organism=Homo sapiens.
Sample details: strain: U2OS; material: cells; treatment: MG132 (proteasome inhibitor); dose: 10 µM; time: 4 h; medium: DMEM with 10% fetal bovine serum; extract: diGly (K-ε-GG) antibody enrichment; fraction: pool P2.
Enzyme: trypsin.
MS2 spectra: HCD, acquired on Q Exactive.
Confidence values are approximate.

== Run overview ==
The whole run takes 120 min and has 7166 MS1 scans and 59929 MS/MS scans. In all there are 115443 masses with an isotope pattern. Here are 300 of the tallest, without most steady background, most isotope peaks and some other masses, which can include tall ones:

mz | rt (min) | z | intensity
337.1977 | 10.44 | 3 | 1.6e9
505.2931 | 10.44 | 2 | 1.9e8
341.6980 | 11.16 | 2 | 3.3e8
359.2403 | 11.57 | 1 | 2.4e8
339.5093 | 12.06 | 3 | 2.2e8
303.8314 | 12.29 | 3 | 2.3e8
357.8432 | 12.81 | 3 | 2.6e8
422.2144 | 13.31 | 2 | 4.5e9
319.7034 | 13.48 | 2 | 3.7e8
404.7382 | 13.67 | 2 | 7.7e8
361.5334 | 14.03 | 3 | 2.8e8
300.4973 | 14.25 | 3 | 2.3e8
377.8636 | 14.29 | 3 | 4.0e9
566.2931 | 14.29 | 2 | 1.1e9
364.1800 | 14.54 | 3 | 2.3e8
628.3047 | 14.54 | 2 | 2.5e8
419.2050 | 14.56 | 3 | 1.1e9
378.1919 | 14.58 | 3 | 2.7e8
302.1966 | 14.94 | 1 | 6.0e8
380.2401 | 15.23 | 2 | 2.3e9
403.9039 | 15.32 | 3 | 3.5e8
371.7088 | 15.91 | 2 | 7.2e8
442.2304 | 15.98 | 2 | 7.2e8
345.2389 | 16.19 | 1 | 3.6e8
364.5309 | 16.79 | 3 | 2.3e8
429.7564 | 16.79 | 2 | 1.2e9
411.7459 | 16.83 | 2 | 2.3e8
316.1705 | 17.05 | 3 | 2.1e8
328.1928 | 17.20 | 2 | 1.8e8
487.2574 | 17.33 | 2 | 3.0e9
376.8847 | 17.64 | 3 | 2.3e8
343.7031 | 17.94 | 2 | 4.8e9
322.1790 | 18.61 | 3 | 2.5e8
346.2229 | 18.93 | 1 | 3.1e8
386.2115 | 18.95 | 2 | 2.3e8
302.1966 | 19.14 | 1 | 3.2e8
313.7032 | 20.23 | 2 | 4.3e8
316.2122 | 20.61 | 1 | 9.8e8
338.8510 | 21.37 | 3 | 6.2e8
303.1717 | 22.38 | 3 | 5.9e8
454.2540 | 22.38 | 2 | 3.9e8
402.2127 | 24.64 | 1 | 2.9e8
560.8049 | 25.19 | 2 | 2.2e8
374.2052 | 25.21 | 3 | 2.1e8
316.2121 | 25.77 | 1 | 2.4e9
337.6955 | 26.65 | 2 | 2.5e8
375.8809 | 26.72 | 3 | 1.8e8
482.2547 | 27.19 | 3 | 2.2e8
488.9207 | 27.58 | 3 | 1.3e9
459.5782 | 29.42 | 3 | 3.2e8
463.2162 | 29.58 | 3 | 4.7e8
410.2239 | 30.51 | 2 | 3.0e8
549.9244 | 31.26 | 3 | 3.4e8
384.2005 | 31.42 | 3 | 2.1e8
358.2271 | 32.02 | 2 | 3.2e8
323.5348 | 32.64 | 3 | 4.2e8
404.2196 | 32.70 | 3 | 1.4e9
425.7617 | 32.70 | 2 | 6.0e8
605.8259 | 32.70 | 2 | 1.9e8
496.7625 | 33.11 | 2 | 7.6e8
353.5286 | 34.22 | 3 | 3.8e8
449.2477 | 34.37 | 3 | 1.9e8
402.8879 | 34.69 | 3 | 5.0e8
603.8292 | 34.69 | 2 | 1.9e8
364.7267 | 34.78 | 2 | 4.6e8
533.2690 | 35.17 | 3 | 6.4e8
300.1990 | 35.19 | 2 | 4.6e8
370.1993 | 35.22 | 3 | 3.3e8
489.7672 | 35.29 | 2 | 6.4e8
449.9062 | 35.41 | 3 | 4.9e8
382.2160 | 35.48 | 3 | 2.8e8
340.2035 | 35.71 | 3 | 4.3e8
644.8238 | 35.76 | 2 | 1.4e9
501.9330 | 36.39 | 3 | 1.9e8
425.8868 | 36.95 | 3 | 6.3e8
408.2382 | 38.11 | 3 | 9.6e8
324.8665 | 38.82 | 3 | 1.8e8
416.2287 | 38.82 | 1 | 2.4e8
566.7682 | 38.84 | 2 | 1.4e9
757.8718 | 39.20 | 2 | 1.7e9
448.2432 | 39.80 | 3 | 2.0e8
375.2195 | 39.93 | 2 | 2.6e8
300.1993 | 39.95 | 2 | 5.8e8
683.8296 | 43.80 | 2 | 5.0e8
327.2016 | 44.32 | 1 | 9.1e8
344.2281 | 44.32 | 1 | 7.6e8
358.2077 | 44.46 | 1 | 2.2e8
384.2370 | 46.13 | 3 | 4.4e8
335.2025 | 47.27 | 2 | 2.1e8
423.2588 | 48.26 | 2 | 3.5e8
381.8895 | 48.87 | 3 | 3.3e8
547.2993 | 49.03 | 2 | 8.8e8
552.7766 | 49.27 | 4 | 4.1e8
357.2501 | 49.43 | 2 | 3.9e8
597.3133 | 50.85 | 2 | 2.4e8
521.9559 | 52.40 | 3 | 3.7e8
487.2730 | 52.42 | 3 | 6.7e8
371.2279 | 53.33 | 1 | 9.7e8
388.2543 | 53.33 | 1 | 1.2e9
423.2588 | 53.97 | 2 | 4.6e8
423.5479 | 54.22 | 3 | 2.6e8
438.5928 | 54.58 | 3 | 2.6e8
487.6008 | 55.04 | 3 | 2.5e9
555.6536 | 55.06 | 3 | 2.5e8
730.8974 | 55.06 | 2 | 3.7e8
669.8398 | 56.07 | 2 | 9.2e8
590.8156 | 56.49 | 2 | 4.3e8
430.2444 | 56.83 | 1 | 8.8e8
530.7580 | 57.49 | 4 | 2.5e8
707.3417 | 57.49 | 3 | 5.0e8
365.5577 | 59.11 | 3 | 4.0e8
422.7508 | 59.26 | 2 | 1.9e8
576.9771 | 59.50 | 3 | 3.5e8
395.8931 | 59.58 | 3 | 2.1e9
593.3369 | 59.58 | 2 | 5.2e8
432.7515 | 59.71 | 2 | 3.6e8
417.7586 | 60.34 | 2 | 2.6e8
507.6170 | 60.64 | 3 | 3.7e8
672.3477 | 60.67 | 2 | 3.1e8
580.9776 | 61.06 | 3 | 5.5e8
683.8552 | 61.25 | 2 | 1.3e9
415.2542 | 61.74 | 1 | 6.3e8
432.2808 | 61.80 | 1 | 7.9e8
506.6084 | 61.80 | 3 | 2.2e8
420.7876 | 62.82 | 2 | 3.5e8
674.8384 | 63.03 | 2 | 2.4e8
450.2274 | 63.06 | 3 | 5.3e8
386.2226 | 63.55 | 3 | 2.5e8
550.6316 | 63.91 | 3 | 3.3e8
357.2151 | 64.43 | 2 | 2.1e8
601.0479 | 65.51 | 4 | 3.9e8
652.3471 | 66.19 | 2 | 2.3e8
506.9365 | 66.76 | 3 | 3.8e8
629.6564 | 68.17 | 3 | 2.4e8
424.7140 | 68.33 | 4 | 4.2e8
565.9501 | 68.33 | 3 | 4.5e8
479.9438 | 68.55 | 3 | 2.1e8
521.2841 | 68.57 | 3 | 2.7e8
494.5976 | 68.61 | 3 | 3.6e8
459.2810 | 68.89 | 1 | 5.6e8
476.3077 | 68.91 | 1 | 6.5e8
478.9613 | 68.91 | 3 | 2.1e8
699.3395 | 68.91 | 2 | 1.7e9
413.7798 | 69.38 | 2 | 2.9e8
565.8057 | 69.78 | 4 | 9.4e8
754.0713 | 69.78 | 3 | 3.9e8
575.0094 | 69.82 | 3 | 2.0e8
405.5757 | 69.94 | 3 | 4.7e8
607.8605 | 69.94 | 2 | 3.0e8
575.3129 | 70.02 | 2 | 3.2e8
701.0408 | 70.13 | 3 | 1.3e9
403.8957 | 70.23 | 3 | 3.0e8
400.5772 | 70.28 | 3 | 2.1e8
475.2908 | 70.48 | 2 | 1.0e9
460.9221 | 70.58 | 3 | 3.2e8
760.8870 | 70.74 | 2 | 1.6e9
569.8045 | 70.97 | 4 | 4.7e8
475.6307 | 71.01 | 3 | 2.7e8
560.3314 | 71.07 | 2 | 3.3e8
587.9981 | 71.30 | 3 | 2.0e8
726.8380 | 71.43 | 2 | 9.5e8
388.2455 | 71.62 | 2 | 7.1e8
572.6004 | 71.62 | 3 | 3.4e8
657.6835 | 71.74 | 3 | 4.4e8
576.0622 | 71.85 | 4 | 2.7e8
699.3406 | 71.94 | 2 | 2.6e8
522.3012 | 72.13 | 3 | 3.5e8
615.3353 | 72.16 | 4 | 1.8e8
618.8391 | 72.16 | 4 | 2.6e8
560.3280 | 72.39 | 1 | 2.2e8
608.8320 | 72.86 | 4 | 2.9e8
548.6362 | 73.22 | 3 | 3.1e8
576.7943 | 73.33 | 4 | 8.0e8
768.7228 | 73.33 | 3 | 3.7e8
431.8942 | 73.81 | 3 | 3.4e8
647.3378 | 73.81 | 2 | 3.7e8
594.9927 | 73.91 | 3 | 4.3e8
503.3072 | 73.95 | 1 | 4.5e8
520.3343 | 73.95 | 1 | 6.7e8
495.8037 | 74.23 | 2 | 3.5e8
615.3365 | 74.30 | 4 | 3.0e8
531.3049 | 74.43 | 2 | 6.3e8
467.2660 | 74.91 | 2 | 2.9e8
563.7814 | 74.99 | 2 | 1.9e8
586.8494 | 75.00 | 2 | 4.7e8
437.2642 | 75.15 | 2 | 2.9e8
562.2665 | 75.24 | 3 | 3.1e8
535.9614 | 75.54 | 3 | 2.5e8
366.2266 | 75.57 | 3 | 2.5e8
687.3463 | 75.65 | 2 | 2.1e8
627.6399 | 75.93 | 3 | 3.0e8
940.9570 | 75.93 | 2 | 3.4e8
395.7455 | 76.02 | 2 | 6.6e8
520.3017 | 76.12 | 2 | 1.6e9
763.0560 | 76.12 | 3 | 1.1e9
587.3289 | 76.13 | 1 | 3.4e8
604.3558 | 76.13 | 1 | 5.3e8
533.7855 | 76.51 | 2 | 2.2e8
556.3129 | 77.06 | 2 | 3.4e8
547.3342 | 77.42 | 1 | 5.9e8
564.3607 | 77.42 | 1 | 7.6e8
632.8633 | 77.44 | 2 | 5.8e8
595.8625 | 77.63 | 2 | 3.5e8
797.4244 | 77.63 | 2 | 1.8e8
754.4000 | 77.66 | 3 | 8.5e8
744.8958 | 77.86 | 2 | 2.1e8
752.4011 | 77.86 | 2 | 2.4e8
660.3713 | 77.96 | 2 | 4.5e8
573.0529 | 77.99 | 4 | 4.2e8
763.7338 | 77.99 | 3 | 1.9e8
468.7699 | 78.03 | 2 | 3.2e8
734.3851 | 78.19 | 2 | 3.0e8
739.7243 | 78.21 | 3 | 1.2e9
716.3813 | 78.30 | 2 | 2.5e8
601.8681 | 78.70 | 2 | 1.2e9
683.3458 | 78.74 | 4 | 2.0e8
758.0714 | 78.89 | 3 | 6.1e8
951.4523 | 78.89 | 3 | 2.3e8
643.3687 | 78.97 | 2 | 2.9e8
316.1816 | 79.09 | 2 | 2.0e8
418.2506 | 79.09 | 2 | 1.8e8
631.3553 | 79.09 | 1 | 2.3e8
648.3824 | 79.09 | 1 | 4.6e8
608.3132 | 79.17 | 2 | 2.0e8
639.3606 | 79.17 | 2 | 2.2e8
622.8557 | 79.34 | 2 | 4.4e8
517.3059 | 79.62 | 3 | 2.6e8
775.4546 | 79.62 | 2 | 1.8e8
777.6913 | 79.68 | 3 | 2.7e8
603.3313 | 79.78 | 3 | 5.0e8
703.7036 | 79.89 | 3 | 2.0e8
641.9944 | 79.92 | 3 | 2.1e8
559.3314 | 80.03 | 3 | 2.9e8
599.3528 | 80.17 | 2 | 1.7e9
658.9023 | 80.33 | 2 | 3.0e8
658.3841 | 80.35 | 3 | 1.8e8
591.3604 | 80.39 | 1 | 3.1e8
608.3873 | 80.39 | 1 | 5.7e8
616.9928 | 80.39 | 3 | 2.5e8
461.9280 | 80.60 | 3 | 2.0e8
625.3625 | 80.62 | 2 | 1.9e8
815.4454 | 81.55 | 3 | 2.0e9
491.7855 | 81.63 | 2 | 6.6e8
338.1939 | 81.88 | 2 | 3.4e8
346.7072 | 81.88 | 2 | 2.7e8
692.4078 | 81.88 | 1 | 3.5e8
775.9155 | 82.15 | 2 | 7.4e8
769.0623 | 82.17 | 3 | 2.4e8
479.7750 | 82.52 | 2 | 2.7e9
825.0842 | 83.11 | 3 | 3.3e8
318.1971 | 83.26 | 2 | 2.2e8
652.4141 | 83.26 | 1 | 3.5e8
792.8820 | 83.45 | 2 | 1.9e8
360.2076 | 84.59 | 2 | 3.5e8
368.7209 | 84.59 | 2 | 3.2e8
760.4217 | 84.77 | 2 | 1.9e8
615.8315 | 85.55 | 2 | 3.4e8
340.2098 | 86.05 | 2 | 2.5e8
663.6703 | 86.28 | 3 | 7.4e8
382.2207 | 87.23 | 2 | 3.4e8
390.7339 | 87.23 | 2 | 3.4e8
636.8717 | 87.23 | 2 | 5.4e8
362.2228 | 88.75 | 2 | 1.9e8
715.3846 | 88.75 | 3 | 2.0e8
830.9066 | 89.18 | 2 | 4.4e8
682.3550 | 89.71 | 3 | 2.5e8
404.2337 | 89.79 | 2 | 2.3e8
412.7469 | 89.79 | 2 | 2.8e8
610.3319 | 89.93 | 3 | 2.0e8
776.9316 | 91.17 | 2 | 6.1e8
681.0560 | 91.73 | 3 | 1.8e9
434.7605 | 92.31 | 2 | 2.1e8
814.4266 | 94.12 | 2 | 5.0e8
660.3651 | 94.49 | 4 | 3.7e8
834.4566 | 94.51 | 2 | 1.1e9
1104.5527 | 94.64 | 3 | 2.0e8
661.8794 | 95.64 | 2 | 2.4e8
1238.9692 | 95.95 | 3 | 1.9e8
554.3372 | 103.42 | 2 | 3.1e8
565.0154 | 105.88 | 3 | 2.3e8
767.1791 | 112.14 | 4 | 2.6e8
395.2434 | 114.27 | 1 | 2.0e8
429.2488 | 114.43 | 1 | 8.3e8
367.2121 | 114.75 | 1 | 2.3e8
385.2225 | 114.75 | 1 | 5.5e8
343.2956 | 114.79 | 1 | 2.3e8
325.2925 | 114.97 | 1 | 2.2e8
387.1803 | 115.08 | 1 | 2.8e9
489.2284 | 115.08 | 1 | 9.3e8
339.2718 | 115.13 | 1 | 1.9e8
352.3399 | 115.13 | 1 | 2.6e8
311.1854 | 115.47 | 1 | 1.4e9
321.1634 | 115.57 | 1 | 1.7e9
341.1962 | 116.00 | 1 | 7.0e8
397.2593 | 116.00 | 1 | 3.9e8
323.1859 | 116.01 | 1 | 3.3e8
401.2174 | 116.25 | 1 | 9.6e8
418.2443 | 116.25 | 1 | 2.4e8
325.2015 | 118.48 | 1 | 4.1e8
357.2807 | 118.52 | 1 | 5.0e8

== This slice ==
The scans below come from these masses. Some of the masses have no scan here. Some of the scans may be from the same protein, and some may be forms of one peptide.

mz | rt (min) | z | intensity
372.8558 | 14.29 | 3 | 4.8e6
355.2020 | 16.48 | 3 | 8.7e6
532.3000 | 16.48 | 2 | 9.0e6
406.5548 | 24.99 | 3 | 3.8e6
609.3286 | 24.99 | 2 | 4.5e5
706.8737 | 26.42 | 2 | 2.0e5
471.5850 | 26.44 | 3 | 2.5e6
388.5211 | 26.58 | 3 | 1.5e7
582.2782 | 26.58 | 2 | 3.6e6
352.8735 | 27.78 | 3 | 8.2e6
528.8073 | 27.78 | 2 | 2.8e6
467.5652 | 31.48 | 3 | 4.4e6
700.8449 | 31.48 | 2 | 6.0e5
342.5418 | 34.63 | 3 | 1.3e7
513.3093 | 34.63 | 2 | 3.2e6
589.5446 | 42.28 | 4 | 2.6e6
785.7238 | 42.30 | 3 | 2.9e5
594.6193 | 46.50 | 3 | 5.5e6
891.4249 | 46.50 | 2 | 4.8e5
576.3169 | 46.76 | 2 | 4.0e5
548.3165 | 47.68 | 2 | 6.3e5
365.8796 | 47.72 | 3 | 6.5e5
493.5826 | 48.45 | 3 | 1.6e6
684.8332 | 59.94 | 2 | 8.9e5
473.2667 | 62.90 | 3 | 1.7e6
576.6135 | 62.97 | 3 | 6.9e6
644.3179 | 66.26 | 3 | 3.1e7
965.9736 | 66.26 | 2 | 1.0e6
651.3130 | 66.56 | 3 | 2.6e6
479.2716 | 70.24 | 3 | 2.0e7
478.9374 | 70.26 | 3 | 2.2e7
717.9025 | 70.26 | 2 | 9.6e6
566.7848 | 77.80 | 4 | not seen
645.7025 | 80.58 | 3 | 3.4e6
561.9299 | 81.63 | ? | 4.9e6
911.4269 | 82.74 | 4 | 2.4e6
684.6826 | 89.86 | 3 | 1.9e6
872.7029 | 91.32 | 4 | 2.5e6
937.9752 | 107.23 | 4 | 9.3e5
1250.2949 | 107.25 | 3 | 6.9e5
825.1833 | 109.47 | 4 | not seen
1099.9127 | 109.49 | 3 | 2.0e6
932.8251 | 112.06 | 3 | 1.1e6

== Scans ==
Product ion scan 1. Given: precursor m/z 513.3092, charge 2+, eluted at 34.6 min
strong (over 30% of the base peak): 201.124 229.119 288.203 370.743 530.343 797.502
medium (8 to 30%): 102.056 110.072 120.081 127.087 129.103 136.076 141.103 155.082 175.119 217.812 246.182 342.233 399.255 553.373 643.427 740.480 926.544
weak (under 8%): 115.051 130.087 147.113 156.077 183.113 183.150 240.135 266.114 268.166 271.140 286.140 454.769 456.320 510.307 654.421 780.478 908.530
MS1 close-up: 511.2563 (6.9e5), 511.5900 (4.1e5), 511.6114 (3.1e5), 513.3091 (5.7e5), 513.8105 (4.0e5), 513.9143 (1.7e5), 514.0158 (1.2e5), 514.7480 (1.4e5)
Call: VEGPLK[+114.0429]IR 0.99
Assigned peaks:
y1	175.119
y2	288.203
y3	530.343
y4	643.427
y5	740.480
y5²⁺	370.743
y6	797.502
y6²⁺	399.255
y7	926.544
b2	229.119
b3	286.140
y6-NH3	780.478
y7-H2O	908.530
y7-H2O²⁺	454.769
a2	201.124
int(GP-CO)	127.087
int(GP)	155.082
int(GPL)	268.166
int(GPLK[+114.0429])	510.307
immonium E	102.056

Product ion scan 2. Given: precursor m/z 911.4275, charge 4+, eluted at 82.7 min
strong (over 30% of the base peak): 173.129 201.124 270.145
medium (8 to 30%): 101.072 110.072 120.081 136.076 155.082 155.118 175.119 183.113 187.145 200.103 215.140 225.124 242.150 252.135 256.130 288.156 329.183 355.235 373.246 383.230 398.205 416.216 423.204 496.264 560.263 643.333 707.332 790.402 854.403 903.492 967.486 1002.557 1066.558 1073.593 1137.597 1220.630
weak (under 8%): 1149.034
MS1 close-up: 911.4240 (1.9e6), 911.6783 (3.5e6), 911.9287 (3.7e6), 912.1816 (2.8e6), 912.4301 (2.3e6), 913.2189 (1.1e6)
Call: ISSIQATTAAGSGHPTSC[+57.0215]C[+57.0215]SAAEIM[+15.9949]AVLFFHTM[+15.9949]R 0.90
Assigned peaks:
y1	175.119
y3	423.204
y4	560.263
y5	707.332
y6	854.403
y7	967.486
y8	1066.558
y9	1137.597
b2	201.124
b3	288.156
y4-CH4SO	496.264
y5-CH4SO	643.333
y7-CH4SO	903.492
y8-CH4SO	1002.557
y9-CH4SO	1073.593
y10-CH4SO	1220.630
y13-H2O²⁺	790.402
b2-H2O	183.113
b3-H2O	270.145
b4-H2O	383.230
a2	173.129
int(QA)	200.103
int(IQ)	242.150
int(SIQ)	329.183
int(SSIQ)	416.216
immonium Q	101.072
immonium H	110.072
immonium F	120.081

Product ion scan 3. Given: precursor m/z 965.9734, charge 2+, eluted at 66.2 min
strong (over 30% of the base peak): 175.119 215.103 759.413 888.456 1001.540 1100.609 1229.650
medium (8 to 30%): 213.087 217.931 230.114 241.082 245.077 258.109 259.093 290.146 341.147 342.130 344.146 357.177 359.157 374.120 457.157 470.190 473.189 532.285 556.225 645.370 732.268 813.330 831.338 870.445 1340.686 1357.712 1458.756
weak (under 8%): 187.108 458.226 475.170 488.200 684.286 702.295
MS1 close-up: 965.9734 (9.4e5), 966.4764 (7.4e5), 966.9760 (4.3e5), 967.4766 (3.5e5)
Call: VDEETQEVLENLK[+114.0429]DR 0.99
Assigned peaks:
y1	175.119
y2	290.146
y3	532.285
y4	645.370
y5	759.413
y6	888.456
y7	1001.540
y8	1100.609
y9	1229.650
y10	1357.712
y11	1458.756
b2	215.103
b3	344.146
b4	473.189
b6	702.295
b7	831.338
y6-H2O	870.445
y10-NH3	1340.686
b5-H2O	556.225
b6-H2O	684.286
b7-H2O	813.330
a2	187.108
int(TQ)	230.114
int(EE-H2O)	241.082
int(DE)	245.077
int(QE)	258.109
int(EE)	259.093
int(ETQ-H2O)	341.147
int(QEV)	357.177
int(ETQ)	359.157
int(DEE)	374.120
int(TQEV)	458.226
int(DEET)	475.170
int(EETQ)	488.200

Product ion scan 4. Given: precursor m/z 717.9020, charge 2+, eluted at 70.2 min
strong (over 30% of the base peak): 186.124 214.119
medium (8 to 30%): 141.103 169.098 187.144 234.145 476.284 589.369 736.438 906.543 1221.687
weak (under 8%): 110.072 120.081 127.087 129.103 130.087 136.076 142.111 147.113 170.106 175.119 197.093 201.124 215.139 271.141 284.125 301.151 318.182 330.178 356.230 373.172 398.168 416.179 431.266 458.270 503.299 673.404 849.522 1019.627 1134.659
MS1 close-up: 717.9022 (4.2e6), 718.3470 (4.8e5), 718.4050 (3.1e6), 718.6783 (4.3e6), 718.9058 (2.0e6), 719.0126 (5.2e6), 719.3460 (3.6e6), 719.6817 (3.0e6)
Call: NVSDLGLFIK[+114.0429]SK 0.99
Assigned peaks:
y1	147.113
y2	234.145
y3	476.284
y4	589.369
y5	736.438
y6	849.522
y7	906.543
y8	1019.627
y9	1134.659
y10	1221.687
b2	214.119
b3	301.151
b4	416.179
y1-H2O	129.103
y1-NH3	130.087
y3-H2O	458.270
b2-NH3	197.093
b3-NH3	284.125
b4-H2O	398.168
a2	186.124
int(GLF)	318.182
int(K[+114.0429]S)	330.178
int(IK[+114.0429])	356.230
int(SDLG)	373.172
int(LGLF)	431.266
int(FIK[+114.0429])	503.299
immonium F	120.081

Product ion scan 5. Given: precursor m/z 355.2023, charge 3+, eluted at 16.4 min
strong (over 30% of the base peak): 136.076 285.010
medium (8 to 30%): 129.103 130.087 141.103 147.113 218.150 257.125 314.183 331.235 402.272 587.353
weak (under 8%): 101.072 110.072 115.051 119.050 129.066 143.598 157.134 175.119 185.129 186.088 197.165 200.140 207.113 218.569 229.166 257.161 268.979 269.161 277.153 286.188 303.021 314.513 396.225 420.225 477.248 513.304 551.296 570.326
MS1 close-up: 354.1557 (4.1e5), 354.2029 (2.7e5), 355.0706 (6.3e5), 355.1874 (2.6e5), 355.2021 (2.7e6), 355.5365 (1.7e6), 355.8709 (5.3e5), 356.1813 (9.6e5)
Call: K[+114.0429]AYGQALAK 0.99
Assigned peaks:
y1	147.113
y2	218.150
y3	331.235
y4	402.272
y6	587.353
b2	314.183
b3	477.248
y1-H2O	129.103
y1-NH3	130.087
y2-H2O	200.140
y5-NH3	513.304
y6-NH3	570.326
a2	286.188
int(AL-CO)	157.134
int(AL)	185.129
int(GQ)	186.088
int(GQA)	257.125
immonium Q	101.072
immonium Y	136.076

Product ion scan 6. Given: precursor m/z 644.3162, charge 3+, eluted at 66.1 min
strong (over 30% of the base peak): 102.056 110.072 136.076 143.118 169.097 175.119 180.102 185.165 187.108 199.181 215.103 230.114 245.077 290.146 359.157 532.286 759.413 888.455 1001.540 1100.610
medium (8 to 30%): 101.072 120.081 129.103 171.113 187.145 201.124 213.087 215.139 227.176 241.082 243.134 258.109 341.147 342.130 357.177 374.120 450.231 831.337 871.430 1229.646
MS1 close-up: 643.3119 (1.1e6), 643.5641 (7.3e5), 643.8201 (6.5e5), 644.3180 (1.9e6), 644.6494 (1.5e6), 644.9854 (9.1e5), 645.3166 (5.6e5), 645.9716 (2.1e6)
Same neutral mass as scan 3, in a different charge state and at about the same time. Shared peaks include scan 3's y1, y2, y3, y5, y6, y7, y8 and y9.
Call: VDEETQEVLENLK[+114.0429]DR 0.99
Assigned peaks:
y1	175.119
y2	290.146
y3	532.286
y5	759.413
y6	888.455
y7	1001.540
y8	1100.610
y9	1229.646
b2	215.103
b7	831.337
y6-NH3	871.430
a2	187.108
int(LE-CO)	215.139
int(TQ)	230.114
int(LE)	243.134
int(DE)	245.077
int(QE)	258.109
int(ETQ-H2O)	341.147
int(QEV)	357.177
int(ETQ)	359.157
int(DEE)	374.120
immonium Q	101.072
immonium E	102.056

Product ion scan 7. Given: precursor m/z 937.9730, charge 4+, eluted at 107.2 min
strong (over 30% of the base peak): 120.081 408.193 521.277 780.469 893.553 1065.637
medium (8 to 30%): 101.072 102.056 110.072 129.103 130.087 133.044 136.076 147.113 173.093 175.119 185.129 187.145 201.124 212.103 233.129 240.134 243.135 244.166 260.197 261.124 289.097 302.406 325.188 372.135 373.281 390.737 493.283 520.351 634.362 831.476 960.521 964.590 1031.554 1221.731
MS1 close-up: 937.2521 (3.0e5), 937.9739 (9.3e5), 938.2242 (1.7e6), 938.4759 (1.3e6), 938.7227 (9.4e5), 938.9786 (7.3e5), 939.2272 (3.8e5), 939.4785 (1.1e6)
Call: FSLK[+114.0429]QIEALEC[+57.0215]AYDNLC[+57.0215]QTEGVTALPYFLIK 0.90
Assigned peaks:
y1	147.113
y2	260.197
y3	373.281
y3²⁺	187.145
y4	520.351
y6	780.469
y6²⁺	390.737
y7	893.553
y8	964.590
y9	1065.637
y11	1221.731
b6	831.476
b7	960.521
b8	1031.554
y1-H2O	129.103
y1-NH3	130.087
int(TA)	173.093
int(AL)	185.129
int(SL)	201.124
int(PY-CO)	233.129
int(IE)	243.135
int(PY)	261.124
int(C[+57.0215]Q)	289.097
int(PYF)	408.193
int(LPYF)	521.277
int(PYFLI)	634.362
immonium Q	101.072
immonium E	102.056
immonium F	120.081
immonium C(cam)	133.044
immonium Y	136.076

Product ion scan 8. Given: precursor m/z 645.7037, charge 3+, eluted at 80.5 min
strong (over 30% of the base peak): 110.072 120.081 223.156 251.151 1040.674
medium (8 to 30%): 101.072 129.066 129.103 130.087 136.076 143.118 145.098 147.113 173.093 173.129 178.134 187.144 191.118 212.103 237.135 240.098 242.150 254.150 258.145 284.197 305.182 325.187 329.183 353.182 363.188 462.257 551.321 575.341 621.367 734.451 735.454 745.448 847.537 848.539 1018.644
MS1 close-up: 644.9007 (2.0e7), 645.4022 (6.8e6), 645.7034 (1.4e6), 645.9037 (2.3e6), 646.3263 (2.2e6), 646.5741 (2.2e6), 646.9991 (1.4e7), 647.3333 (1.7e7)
Call: EQLQVHIQTIGILVSEK 0.90
Assigned peaks:
y1	147.113
y3	363.188
y4	462.257
y5	575.341
y7	745.448
y1-H2O	129.103
y1-NH3	130.087
y2-H2O	258.145
y3-H2O²⁺	173.093
b2-H2O	240.098
b3-H2O	353.182
int(IGI)	284.197
immonium Q	101.072
immonium H	110.072

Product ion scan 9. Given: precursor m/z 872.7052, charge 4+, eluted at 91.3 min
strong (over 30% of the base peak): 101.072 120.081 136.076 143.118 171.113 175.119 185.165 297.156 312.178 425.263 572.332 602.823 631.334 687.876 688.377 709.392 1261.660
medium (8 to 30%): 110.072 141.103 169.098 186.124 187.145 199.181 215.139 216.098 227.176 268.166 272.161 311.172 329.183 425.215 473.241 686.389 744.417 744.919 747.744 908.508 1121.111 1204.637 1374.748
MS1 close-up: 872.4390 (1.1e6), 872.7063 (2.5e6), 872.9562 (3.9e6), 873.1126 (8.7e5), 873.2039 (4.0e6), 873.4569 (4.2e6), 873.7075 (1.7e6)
Call: AVTGPLFDFQGDPAQQGGTLILGPGNNIHFIHR 0.90
Assigned peaks:
y1	175.119
y2	312.178
y3	425.263
y4	572.332
y5	709.392
y10	1204.637
y10²⁺	602.823
y11	1261.660
y11²⁺	631.334
y12	1374.748
y12²⁺	687.876
y13²⁺	744.417
y17²⁺	908.508
b2	171.113
b3	272.161
b4	329.183
b7	686.389
b4-H2O	311.172
a2	143.118
int(PA-CO)	141.103
int(PA)	169.098
int(TL-CO)	187.145
int(LI-CO)	199.181
int(TL)	215.139
int(GGT)	216.098
int(LI)	227.176
int(GPL)	268.166
int(PAQ)	297.156
int(PAQQ)	425.215
int(PLFD)	473.241
immonium Q	101.072
immonium H	110.072
immonium F	120.081
y12²⁺ iso1	688.377
y13²⁺ iso1	744.919

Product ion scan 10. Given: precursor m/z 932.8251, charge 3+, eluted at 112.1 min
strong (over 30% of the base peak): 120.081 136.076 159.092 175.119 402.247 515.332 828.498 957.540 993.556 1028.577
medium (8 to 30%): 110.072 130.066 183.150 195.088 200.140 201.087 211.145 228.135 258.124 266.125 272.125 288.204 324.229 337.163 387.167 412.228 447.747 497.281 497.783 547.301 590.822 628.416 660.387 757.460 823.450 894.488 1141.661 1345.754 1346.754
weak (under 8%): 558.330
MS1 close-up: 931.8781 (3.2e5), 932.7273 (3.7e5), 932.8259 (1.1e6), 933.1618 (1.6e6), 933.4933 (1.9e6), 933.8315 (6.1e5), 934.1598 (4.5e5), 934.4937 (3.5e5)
Call: GHAAPILYAVWAEAGFLAEAELLNLR as its M+1 isotope 0.45
Assigned peaks:
y1	175.119
y2	288.204
y3	402.247
y4	515.332
y5	628.416
y6	757.460
y7	828.498
y8	957.540
y9	1028.577
y10	1141.661
y12	1345.754
b2	195.088
b3	266.125
b4	337.163
b6	547.301
b7	660.387
b8	823.450
b8²⁺	412.228
b9	894.488
b9²⁺	447.747
b10	993.556
b10²⁺	497.281
int(PI-CO)	183.150
int(LN-CO)	200.140
int(AE)	201.087
int(PI)	211.145
int(LN)	228.135
int(WA)	258.124
int(AEA)	272.125
int(PIL)	324.229
int(WAE)	387.167
int(PILYA)	558.330
immonium H	110.072
immonium F	120.081
immonium Y	136.076
immonium W	159.092
b10²⁺ iso1	497.783
y12 iso1	1346.754

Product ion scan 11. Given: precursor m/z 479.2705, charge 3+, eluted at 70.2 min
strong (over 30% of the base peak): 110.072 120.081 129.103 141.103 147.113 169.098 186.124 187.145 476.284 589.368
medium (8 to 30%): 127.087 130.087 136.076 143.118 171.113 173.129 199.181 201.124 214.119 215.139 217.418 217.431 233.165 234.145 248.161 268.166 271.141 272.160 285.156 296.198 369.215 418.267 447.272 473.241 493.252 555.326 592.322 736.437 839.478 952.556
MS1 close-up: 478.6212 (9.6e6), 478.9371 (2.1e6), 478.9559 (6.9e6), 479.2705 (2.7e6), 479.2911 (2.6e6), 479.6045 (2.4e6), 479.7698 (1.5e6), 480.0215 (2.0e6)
Call: NVSDLGLFIK[+114.0429]SK as its M+1 isotope 0.99
Assigned peaks:
y1	147.113
y2	234.145
y3	476.284
y4	589.368
y5	736.437
b2	214.119
y1-H2O	129.103
y1-NH3	130.087
b10-H2O²⁺	592.322
a2	186.124
immonium F	120.081

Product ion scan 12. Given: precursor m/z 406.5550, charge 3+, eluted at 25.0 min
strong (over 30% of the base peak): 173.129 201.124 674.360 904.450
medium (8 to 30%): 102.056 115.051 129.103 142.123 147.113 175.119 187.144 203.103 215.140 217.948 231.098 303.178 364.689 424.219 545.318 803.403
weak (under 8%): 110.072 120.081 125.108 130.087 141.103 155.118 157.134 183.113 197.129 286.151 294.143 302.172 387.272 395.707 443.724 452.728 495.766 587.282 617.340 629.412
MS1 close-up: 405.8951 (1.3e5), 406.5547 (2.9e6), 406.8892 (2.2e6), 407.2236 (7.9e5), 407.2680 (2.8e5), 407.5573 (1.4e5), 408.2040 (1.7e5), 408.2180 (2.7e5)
Call: LSLTEEK[+114.0429]QR 0.99
Assigned peaks:
y1	175.119
y2	303.178
y3	545.318
y4	674.360
y5	803.403
y6	904.450
y6²⁺	452.728
b2	201.124
y2-NH3	286.151
y6-H2O²⁺	443.724
b2-H2O	183.113
a2	173.129
int(LT-CO)	187.144
int(LT-H2O)	197.129
int(TE-CO)	203.103
int(LT)	215.140
int(TE)	231.098
int(SLT)	302.172
immonium E	102.056

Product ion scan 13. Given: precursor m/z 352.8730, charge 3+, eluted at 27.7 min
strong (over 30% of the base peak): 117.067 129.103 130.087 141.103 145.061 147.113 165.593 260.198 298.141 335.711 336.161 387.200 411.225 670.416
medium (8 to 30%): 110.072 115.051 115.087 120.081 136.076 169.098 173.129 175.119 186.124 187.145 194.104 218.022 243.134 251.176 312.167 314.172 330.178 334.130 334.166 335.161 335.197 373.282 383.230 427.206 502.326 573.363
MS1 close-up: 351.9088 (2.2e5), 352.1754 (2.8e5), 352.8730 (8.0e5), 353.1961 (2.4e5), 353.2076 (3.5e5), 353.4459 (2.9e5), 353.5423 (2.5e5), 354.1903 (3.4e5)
Call: SGK[+114.0429]PAELLK 0.99
Assigned peaks:
y1	147.113
y2	260.198
y3	373.282
y3²⁺	187.145
y4	502.326
y5	573.363
y6	670.416
y6²⁺	335.711
b2	145.061
b3	387.200
b3²⁺	194.104
y1-H2O	129.103
y1-NH3	130.087
a2	117.067
int(PA-CO)	141.103
int(PA)	169.098
int(EL)	243.134
int(PAE)	298.141
int(AEL)	314.172
int(PAEL)	411.225

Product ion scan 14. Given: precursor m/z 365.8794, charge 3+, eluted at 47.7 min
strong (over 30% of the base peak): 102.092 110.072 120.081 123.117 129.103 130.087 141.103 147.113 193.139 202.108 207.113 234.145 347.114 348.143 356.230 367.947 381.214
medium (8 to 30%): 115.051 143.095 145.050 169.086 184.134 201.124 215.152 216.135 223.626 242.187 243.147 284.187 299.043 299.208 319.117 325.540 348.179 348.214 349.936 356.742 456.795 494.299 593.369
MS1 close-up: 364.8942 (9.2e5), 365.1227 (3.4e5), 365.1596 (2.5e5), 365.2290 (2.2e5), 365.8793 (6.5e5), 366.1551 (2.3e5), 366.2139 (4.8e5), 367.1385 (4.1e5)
Call: K[+114.0429]LM[+15.9949]VIFSK 0.99
Assigned peaks:
y1	147.113
y2	234.145
y3	381.214
y4	494.299
y5	593.369
b2	356.230
y1-H2O	129.103
y1-NH3	130.087
y2-H2O	216.135
a1	215.152
immonium F	120.081

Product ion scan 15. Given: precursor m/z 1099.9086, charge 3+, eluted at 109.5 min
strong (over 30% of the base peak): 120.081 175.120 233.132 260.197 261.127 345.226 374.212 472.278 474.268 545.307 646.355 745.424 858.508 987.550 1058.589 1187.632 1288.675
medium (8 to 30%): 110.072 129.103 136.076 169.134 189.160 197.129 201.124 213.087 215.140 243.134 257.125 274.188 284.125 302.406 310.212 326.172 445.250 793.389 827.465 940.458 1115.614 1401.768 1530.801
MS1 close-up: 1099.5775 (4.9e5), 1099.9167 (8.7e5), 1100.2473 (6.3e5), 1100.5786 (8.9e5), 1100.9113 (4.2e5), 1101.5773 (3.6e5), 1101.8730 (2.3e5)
Call: M[+15.9949]ILASNFFK[+114.0429]GAASSVLELTEAELVTAEAVR 0.99
Assigned peaks:
y1	175.120
y2	274.188
y3	345.226
y4	474.268
y5	545.307
y6	646.355
y7	745.424
y8	858.508
y9	987.550
y10	1058.589
y11	1187.632
y12	1288.675
y13	1401.768
y14	1530.801
b2	261.127
b3	374.212
b4	445.250
b7	793.389
b8	940.458
b2-CH4SO	197.129
b3-CH4SO	310.212
a2	233.132
int(VT)	201.124
int(LT)	215.140
int(LE)	243.134
immonium F	120.081

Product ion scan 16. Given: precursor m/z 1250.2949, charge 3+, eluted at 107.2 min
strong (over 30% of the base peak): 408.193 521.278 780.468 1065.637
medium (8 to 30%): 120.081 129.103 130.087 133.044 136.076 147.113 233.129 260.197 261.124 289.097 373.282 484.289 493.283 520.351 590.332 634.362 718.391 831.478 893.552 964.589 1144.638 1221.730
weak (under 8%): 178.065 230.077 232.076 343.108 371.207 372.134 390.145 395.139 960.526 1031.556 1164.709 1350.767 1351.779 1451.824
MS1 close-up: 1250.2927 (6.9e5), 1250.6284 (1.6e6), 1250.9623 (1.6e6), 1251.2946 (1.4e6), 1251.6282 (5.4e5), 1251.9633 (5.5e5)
The same neutral mass as scan 7, in a different charge state and at about the same time. The peaks in common include scan 7's y2, y3, y4, y6, y7, y8, y9 and y11.
Call: FSLK[+114.0429]QIEALEC[+57.0215]AYDNLC[+57.0215]QTEGVTALPYFLIK 0.99
Assigned peaks:
y1	147.113
y2	260.197
y3	373.282
y4	520.351
y6	780.468
y7	893.552
y8	964.589
y9	1065.637
y10	1164.709
y11	1221.730
y12	1350.767
y13	1451.824
b4	590.332
b5	718.391
b6	831.478
b7	960.526
b8	1031.556
b9	1144.638
y1-H2O	129.103
y1-NH3	130.087
int(DN)	230.077
int(C[+57.0215]A)	232.076
int(PY-CO)	233.129
int(PY)	261.124
int(C[+57.0215]Q)	289.097
int(K[+114.0429]Q)	371.207
int(C[+57.0215]QT-H2O)	372.134
int(C[+57.0215]QT)	390.145
int(C[+57.0215]AY)	395.139
int(PYF)	408.193
int(LK[+114.0429]Q)	484.289
int(LPYF)	521.278
int(PYFLI)	634.362
immonium F	120.081
immonium C(cam)	133.044
immonium Y	136.076
y12 iso1	1351.779

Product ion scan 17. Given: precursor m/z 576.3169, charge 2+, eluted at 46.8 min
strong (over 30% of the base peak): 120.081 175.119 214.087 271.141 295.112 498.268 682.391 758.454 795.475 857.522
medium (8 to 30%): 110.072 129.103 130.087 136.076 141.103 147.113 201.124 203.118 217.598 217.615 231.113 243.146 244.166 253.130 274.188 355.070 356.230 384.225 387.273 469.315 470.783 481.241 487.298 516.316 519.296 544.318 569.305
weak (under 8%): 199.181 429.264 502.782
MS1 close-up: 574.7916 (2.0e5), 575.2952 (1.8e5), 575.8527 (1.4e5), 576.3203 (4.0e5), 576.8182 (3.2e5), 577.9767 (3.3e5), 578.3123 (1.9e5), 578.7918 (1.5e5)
Call: FM[+15.9949]VK[+114.0429]EIVR 0.99
Assigned peaks:
y1	175.119
y2	274.188
y3	387.273
y4	516.316
y5	758.454
y6	857.522
y6²⁺	429.264
y7²⁺	502.782
b2	295.112
y7-CH4SO²⁺	470.783
b2-CH4SO	231.113
p-CH4SO²⁺	544.318
immonium F	120.081

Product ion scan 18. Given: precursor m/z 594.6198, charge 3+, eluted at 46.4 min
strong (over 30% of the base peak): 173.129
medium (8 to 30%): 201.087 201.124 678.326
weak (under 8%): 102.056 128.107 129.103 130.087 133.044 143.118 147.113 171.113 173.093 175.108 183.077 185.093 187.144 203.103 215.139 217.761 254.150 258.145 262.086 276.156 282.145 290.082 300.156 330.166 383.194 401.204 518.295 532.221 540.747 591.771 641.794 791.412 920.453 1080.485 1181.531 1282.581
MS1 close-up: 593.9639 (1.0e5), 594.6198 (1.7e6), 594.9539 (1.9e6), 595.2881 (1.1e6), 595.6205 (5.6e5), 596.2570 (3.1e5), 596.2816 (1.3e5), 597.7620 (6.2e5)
Call: SLEAVTTC[+57.0215]ELC[+57.0215]K[+114.0429]EK 0.99
Assigned peaks:
y1	147.113
y2	276.156
y3	518.295
y4	678.326
y5	791.412
y6	920.453
y7	1080.485
y7²⁺	540.747
y8	1181.531
y9	1282.581
y9²⁺	641.794
b2	201.124
b3	330.166
b4	401.204
y1-H2O	129.103
y1-NH3	130.087
y2-H2O	258.145
b4-H2O	383.194
a2	173.129
int(AV-CO)	143.118
int(AV)	171.113
int(EA-CO)	173.093
int(TT-CO)	175.108
int(EA-H2O)	183.077
int(TT-H2O)	185.093
int(EA)	201.087
int(TT)	203.103
int(TC[+57.0215])	262.086
int(EAV-H2O)	282.145
int(C[+57.0215]E)	290.082
int(EAV)	300.156
int(C[+57.0215]K[+114.0429]E)	532.221
immonium E	102.056
immonium C(cam)	133.044

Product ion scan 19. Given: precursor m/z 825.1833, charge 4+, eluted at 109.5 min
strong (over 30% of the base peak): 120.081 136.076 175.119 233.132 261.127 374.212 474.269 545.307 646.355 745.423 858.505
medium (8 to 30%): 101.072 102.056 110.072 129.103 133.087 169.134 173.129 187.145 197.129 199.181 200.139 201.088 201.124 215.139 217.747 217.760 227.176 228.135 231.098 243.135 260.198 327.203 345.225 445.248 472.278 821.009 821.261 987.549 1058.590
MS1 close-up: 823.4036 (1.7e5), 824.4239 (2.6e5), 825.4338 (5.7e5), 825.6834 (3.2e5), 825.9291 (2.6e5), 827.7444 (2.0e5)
The same neutral mass as scan 15, in a different charge state and at about the same time. Recurring here: scan 15's y3, y4, y5, y6, y7, y8, y9 and y10.
Call: M[+15.9949]ILASNFFK[+114.0429]GAASSVLELTEAELVTAEAVR 0.90
Assigned peaks:
y1	175.119
y3	345.225
y4	474.269
y5	545.307
y6	646.355
y7	745.423
y8	858.505
y9	987.549
y10	1058.590
b2	261.127
b3	374.212
b4	445.248
b2-CH4SO	197.129
a2	233.132
int(VT-CO)	173.129
int(LT-CO)	187.145
int(IL-CO)	199.181
int(EA)	201.088
int(VT)	201.124
int(LT)	215.139
int(IL)	227.176
int(TE)	231.098
int(LE)	243.135
immonium E	102.056
immonium F	120.081

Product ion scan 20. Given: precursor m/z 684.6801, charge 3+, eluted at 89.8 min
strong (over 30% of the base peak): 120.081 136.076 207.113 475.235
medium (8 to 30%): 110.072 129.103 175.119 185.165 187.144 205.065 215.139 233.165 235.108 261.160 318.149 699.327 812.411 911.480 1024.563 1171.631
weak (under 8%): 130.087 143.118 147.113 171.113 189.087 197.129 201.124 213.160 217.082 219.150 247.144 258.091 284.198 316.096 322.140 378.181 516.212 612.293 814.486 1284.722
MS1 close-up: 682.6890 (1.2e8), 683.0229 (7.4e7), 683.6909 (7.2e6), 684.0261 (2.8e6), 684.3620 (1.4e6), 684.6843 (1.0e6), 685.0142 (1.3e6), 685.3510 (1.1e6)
Call: AYSEM[+15.9949]GLLFIVLSHPC[+57.0215]AK 0.99
Assigned peaks:
y1	147.113
y3	378.181
y4	475.235
y5	612.293
y6	699.327
y7	812.411
y8	911.480
y9	1024.563
y10	1171.631
y11	1284.722
b2	235.108
b3	322.140
y1-H2O	129.103
y1-NH3	130.087
y2-NH3	201.124
a2	207.113
int(GL-CO)	143.118
int(GL)	171.113
int(IV-CO)	185.165
int(SE-CO)	189.087
int(M[+15.9949]G)	205.065
int(IV)	213.160
int(SE)	217.082
int(LF-CO)	233.165
int(PC[+57.0215])	258.091
int(LF)	261.160
int(GLL)	284.198
int(M[+15.9949]GL)	318.149
immonium H	110.072
immonium F	120.081
immonium Y	136.076

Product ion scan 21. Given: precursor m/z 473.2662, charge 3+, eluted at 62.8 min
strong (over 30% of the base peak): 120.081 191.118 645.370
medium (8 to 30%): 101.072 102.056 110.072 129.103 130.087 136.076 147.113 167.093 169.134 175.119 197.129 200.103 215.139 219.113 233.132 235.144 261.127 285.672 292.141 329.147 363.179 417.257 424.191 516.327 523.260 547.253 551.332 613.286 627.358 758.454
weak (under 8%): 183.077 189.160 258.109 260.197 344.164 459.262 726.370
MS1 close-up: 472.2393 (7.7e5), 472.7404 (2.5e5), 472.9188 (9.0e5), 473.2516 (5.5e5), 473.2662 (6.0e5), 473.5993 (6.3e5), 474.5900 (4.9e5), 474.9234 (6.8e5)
Call: FAAQELIEVK[+114.0429]R 0.98
Assigned peaks:
y1	175.119
y2	417.257
y3	516.327
y4	645.370
y5	758.454
b2	219.113
b5	547.253
y4-H2O	627.358
a2	191.118
int(AQ)	200.103
int(QE)	258.109
int(AQE)	329.147
immonium Q	101.072
immonium E	102.056
immonium F	120.081

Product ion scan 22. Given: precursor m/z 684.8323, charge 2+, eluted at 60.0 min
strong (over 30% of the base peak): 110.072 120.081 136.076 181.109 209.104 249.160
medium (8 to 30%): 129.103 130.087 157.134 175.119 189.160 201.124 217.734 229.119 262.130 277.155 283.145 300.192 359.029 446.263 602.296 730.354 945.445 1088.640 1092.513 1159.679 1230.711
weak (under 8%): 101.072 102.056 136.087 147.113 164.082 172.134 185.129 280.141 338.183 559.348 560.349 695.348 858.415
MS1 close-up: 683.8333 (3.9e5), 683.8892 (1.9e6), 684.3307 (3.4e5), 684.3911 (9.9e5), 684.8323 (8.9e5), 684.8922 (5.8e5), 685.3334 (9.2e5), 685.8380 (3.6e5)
Call: LYFSQQTYYR 0.99
Assigned peaks:
y1	175.119
y2	338.183
y4	602.296
y5	730.354
y6	858.415
y7	945.445
y8	1092.513
b2	277.155
a2	249.160
immonium Q	101.072
immonium F	120.081
immonium Y	136.076

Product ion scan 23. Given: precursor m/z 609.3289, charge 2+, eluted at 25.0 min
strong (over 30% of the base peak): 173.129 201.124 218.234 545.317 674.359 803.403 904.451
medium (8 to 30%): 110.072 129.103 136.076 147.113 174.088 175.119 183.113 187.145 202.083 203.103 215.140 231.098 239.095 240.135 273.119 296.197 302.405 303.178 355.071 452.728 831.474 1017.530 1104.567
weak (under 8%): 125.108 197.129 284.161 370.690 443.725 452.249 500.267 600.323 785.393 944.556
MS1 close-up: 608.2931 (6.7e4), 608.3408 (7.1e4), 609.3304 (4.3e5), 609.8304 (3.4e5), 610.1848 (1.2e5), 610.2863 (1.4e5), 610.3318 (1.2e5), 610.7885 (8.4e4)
The same neutral mass as scan 12, at another charge and at about the same time. Shared peaks include scan 12's b2, y1, y2, y3, y4, y5, y6 and y6²⁺.
Call: LSLTEEK[+114.0429]QR 0.99
Assigned peaks:
y1	175.119
y2	303.178
y3	545.317
y4	674.359
y5	803.403
y6	904.451
y6²⁺	452.728
y7	1017.530
y8	1104.567
b2	201.124
y5-H2O	785.393
y6-H2O²⁺	443.725
y7-H2O²⁺	500.267
b2-H2O	183.113
b3-H2O	296.197
a2	173.129
p-H2O²⁺	600.323
int(LT-CO)	187.145
int(LT-H2O)	197.129
int(TE-CO)	203.103
int(LT)	215.140
int(TE)	231.098

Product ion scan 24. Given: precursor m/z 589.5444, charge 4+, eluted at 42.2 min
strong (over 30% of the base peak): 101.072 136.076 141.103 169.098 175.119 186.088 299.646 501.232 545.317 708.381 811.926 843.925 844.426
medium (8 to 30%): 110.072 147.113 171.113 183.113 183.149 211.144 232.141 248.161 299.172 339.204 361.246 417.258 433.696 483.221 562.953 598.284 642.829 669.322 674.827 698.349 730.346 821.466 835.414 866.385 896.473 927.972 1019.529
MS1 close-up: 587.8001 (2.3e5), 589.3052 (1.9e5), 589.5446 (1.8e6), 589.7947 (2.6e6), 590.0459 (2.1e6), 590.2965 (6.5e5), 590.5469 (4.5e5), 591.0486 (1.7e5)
Call: LGQSDPAPLQHQM[+15.9949]DIYQK[+114.0429]R 0.99
Assigned peaks:
y1	175.119
y2	417.258
y3	545.317
y4	708.381
y5	821.466
y9²⁺	674.827
y12²⁺	843.925
y12³⁺	562.953
y14²⁺	927.972
b2	171.113
b3	299.172
b5	501.232
b6	598.284
b7	669.322
y7-CH4SO	1019.529
y9-CH4SO²⁺	642.829
y10-NH3²⁺	730.346
y12-CH4SO²⁺	811.926
y12-NH3²⁺	835.414
b5-H2O	483.221
int(PA-CO)	141.103
int(PA)	169.098
int(PL-CO)	183.149
int(GQ)	186.088
int(PL)	211.144
int(PLQ)	339.204
immonium Q	101.072
immonium H	110.072
immonium Y	136.076
y12²⁺ iso1	844.426

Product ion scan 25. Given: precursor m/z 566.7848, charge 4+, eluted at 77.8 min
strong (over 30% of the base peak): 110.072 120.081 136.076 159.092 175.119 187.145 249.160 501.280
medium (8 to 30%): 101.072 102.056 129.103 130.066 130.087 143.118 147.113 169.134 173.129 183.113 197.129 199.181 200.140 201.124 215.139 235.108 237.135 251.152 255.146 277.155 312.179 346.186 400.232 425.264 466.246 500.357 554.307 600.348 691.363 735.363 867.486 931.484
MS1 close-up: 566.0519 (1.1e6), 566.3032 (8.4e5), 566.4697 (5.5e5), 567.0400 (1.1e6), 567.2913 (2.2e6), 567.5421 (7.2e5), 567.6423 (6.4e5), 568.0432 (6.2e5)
Call: EK[+114.0429]LELNLEDFDIHELHR 0.90
Assigned peaks:
y1	175.119
y2	312.179
y3	425.264
y4	554.307
y5	691.363
y5²⁺	346.186
a1	102.056
immonium H	110.072
immonium F	120.081

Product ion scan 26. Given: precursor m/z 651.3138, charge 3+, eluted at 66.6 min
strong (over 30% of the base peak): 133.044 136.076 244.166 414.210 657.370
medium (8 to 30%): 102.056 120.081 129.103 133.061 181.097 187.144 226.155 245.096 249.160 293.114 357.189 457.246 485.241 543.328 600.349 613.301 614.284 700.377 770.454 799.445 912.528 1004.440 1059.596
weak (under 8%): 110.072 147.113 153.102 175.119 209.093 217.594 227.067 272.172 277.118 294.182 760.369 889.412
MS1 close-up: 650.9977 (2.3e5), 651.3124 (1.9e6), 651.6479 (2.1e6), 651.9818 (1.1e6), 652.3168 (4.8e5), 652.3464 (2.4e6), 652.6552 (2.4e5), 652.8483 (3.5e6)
Call: QPLYEFEDC[+57.0215]LGGGK[+114.0429]PK 0.90
Assigned peaks:
y1	147.113
y2	244.166
y4	543.328
y5	600.349
y6	657.370
y7	770.454
y1-H2O	129.103
y2-H2O	226.155
b2-NH3	209.093
b4-NH3	485.241
b5-H2O	613.301
b5-NH3	614.284
b6-H2O	760.369
b7-H2O	889.412
b8-H2O	1004.440
int(EF)	277.118
int(YE)	293.114
int(GGK[+114.0429])	357.189
int(GGGK[+114.0429])	414.210
immonium E	102.056
immonium F	120.081
immonium C(cam)	133.044
immonium Y	136.076

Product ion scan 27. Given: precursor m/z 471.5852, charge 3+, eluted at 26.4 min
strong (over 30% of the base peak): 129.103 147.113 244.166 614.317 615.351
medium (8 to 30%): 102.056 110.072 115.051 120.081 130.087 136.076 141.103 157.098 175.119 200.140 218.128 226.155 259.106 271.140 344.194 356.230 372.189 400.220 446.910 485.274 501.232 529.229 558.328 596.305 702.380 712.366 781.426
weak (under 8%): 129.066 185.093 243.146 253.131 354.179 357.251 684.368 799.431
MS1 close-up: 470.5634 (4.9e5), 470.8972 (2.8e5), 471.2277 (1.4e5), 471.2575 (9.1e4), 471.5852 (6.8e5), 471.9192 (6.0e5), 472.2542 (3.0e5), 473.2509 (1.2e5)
Call: LK[+114.0429]EEPSGSNLPK 0.99
Assigned peaks:
y1	147.113
y2	244.166
y3	357.251
y5	558.328
y6	615.351
y7	702.380
y8	799.431
y8²⁺	400.220
b2	356.230
b3	485.274
b4	614.317
y1-H2O	129.103
y1-NH3	130.087
y2-H2O	226.155
y7-H2O	684.368
y8-H2O	781.426
b4-H2O	596.305
int(PS-CO)	157.098
int(PS)	185.093
int(GSN)	259.106
int(K[+114.0429]E-CO)	344.194
int(K[+114.0429]E-H2O)	354.179
int(K[+114.0429]E)	372.189
int(K[+114.0429]EE)	501.232
immonium E	102.056

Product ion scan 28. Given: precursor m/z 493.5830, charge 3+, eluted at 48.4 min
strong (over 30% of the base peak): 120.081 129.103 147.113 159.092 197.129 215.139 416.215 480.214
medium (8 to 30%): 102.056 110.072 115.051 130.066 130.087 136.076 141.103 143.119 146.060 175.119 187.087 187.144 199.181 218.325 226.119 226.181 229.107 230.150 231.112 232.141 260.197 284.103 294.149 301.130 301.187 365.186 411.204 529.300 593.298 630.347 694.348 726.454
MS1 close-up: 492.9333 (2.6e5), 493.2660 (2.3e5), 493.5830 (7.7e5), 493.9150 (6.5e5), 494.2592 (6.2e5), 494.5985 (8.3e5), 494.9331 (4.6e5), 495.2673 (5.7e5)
Call: ELWNK[+114.0429]TIDAM[+15.9949]K 0.99
Assigned peaks:
y1	147.113
y2	294.149
y3	365.186
y4	480.214
y5	593.298
y6	694.348
y1-H2O	129.103
y1-NH3	130.087
y2-CH4SO	230.150
y3-CH4SO	301.187
y4-CH4SO	416.215
y5-CH4SO	529.300
y6-CH4SO	630.347
b3-H2O	411.204
a1	102.056
a2	215.139
int(WN)	301.130
immonium W	159.092

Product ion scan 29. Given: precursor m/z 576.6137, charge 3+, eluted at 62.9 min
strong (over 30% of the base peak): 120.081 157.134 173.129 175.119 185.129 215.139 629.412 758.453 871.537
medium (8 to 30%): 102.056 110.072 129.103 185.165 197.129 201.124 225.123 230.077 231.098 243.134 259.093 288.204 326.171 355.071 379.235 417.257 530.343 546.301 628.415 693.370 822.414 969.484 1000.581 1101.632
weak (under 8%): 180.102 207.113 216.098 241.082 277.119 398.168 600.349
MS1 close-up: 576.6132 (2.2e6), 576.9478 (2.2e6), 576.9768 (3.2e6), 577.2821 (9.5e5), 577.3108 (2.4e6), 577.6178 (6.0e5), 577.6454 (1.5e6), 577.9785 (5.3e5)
Call: ELTVDNSFEFEK[+114.0429]R 0.99
Assigned peaks:
y1	175.119
y2	417.257
y3	546.301
y4	693.370
y5	822.414
y6	969.484
b2	243.134
b2-H2O	225.123
b3-H2O	326.171
a1	102.056
a2	215.139
immonium F	120.081

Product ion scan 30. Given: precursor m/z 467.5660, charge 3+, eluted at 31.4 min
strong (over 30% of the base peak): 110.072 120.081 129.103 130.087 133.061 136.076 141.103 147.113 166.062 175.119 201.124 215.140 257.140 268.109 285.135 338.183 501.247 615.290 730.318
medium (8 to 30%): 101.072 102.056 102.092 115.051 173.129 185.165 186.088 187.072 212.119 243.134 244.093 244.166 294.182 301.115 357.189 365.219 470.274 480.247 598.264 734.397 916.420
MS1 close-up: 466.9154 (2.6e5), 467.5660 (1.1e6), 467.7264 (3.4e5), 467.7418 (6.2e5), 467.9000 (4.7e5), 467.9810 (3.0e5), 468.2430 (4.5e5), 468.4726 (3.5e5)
Call: LEK[+114.0429]SVDNYYR 0.99
Assigned peaks:
y1	175.119
y2	338.183
y3	501.247
y4	615.290
y5	730.318
y7	916.420
b2	243.134
y4-NH3	598.264
a2	215.140
immonium E	102.056
immonium Y	136.076

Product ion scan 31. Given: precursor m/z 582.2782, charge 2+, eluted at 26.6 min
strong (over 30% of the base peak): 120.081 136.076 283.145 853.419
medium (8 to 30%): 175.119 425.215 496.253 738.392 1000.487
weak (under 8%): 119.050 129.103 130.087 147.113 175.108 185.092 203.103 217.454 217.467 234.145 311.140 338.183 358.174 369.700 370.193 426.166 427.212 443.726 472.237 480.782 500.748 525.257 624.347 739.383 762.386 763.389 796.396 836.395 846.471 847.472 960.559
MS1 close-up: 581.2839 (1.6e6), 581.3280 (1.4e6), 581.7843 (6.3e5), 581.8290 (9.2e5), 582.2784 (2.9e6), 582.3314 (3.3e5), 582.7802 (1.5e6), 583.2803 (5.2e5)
Call: YFDK[+114.0429]ASYR 0.99
Assigned peaks:
y1	175.119
y2	338.183
y3	425.215
y4	496.253
y5	738.392
y5²⁺	369.700
y6	853.419
y6²⁺	427.212
y7	1000.487
y7²⁺	500.748
b2	311.140
b3	426.166
y6-NH3	836.395
a2	283.145
int(DK[+114.0429])	358.174
immonium F	120.081
immonium Y	136.076

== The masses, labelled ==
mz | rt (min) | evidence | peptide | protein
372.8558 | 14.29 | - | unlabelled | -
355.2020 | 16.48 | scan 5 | K[+114.0429]AYGQALAK | TKT
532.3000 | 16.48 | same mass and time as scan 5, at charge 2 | K[+114.0429]AYGQALAK | TKT
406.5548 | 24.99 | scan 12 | LSLTEEK[+114.0429]QR | ABCD1
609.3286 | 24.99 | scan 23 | LSLTEEK[+114.0429]QR | ABCD1
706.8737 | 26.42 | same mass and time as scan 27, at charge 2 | LK[+114.0429]EEPSGSNLPK | PLCE1
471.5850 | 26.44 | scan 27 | LK[+114.0429]EEPSGSNLPK | PLCE1
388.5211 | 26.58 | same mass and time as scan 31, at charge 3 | YFDK[+114.0429]ASYR | TKT
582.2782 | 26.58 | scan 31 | YFDK[+114.0429]ASYR | TKT
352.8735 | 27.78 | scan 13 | SGK[+114.0429]PAELLK | TKT
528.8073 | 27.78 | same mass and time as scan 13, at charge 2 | SGK[+114.0429]PAELLK | TKT
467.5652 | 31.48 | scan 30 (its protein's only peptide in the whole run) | LEK[+114.0429]SVDNYYR | PCDHGA2 (rests on one peptide)
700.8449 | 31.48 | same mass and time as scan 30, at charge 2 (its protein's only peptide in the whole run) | LEK[+114.0429]SVDNYYR | PCDHGA2 (rests on one peptide)
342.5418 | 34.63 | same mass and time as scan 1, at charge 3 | VEGPLK[+114.0429]IR | ABCD1
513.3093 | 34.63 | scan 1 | VEGPLK[+114.0429]IR | ABCD1
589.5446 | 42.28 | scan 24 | LGQSDPAPLQHQM[+15.9949]DIYQK[+114.0429]R | TKT
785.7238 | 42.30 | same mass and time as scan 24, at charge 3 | LGQSDPAPLQHQM[+15.9949]DIYQK[+114.0429]R | TKT
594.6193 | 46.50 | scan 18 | SLEAVTTC[+57.0215]ELC[+57.0215]K[+114.0429]EK | MARCHF7
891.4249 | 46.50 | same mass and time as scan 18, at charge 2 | SLEAVTTC[+57.0215]ELC[+57.0215]K[+114.0429]EK | MARCHF7
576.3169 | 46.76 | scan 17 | FM[+15.9949]VK[+114.0429]EIVR | SDF4
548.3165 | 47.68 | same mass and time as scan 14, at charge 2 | K[+114.0429]LM[+15.9949]VIFSK | SDF4
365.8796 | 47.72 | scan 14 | K[+114.0429]LM[+15.9949]VIFSK | SDF4
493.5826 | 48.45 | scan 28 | ELWNK[+114.0429]TIDAM[+15.9949]K | RSL24D1
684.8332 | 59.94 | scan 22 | LYFSQQTYYR | ABCD1
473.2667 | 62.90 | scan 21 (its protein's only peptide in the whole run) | FAAQELIEVK[+114.0429]R | METTL3 (rests on one peptide)
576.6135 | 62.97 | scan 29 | ELTVDNSFEFEK[+114.0429]R | RSL24D1
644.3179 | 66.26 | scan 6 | VDEETQEVLENLK[+114.0429]DR | SDF4
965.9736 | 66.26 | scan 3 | VDEETQEVLENLK[+114.0429]DR | SDF4
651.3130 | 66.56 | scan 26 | QPLYEFEDC[+57.0215]LGGGK[+114.0429]PK | ATG7
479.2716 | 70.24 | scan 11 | NVSDLGLFIK[+114.0429]SK as its M+1 isotope | PLCE1
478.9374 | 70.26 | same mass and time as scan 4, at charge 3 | NVSDLGLFIK[+114.0429]SK | PLCE1
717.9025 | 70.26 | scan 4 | NVSDLGLFIK[+114.0429]SK | PLCE1
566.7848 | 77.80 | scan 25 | EK[+114.0429]LELNLEDFDIHELHR | MARCHF7
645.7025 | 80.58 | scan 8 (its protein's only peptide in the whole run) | EQLQVHIQTIGILVSEK | GOLGA2 (rests on one peptide)
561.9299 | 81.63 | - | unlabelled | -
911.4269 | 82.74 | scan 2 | ISSIQATTAAGSGHPTSC[+57.0215]C[+57.0215]SAAEIM[+15.9949]AVLFFHTM[+15.9949]R | TKT
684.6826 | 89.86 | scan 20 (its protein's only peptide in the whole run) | AYSEM[+15.9949]GLLFIVLSHPC[+57.0215]AK | PALB2 (rests on one peptide)
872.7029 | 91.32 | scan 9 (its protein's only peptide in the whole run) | AVTGPLFDFQGDPAQQGGTLILGPGNNIHFIHR | PRXL2C (rests on one peptide)
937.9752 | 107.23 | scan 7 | FSLK[+114.0429]QIEALEC[+57.0215]AYDNLC[+57.0215]QTEGVTALPYFLIK | ATG7
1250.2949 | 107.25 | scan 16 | FSLK[+114.0429]QIEALEC[+57.0215]AYDNLC[+57.0215]QTEGVTALPYFLIK | ATG7
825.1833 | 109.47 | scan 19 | M[+15.9949]ILASNFFK[+114.0429]GAASSVLELTEAELVTAEAVR | ALDH1L1
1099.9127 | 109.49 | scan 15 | M[+15.9949]ILASNFFK[+114.0429]GAASSVLELTEAELVTAEAVR | ALDH1L1
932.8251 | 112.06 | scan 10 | GHAAPILYAVWAEAGFLAEAELLNLR as its M+1 isotope (only a guess) | TKT, if the peptide is right

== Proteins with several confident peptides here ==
- Scans 1, 12, 22 and 23: 3 peptides of ATP-binding cassette sub-family D member 1 (ABCD1, P33897). These scans cover residues 173-182, 457-464 and 690-698 of its 745 residues.
- Scans 2, 5, 13, 24 and 31: 5 peptides of Transketolase (TKT, P29401). These scans cover residues 24-57, 141-148, 187-205, 319-327 and 595-603 of its 623 residues. Scan 10 may belong here too.
- Scans 3, 6, 14 and 17: 3 peptides of 45 kDa calcium-binding protein (SDF4, Q9BRK5). These scans cover residues 102-109, 189-203 and 236-243 of its 362 residues.
- Scans 4, 11 and 27: 2 peptides of 1-phosphatidylinositol 4,5-bisphosphate phosphodiesterase epsilon-1 (PLCE1, Q9P212). These scans cover residues 60-71 and 1277-1288 of its 2302 residues.
- Scans 7, 16 and 26: 2 peptides of Ubiquitin-like modifier-activating enzyme ATG7 (ATG7, O95352). These scans cover residues 172-202 and 398-413 of its 703 residues.
- Scans 18 and 25: 2 peptides of E3 ubiquitin-protein ligase MARCHF7 (MARCHF7, Q9H992). These scans cover residues 597-625 of its 704 residues.
- Scans 28 and 29: 2 peptides of Probable ribosome biogenesis protein RLP24 (RSL24D1, Q9UHA3). These scans cover residues 62-74 and 84-94 of its 163 residues.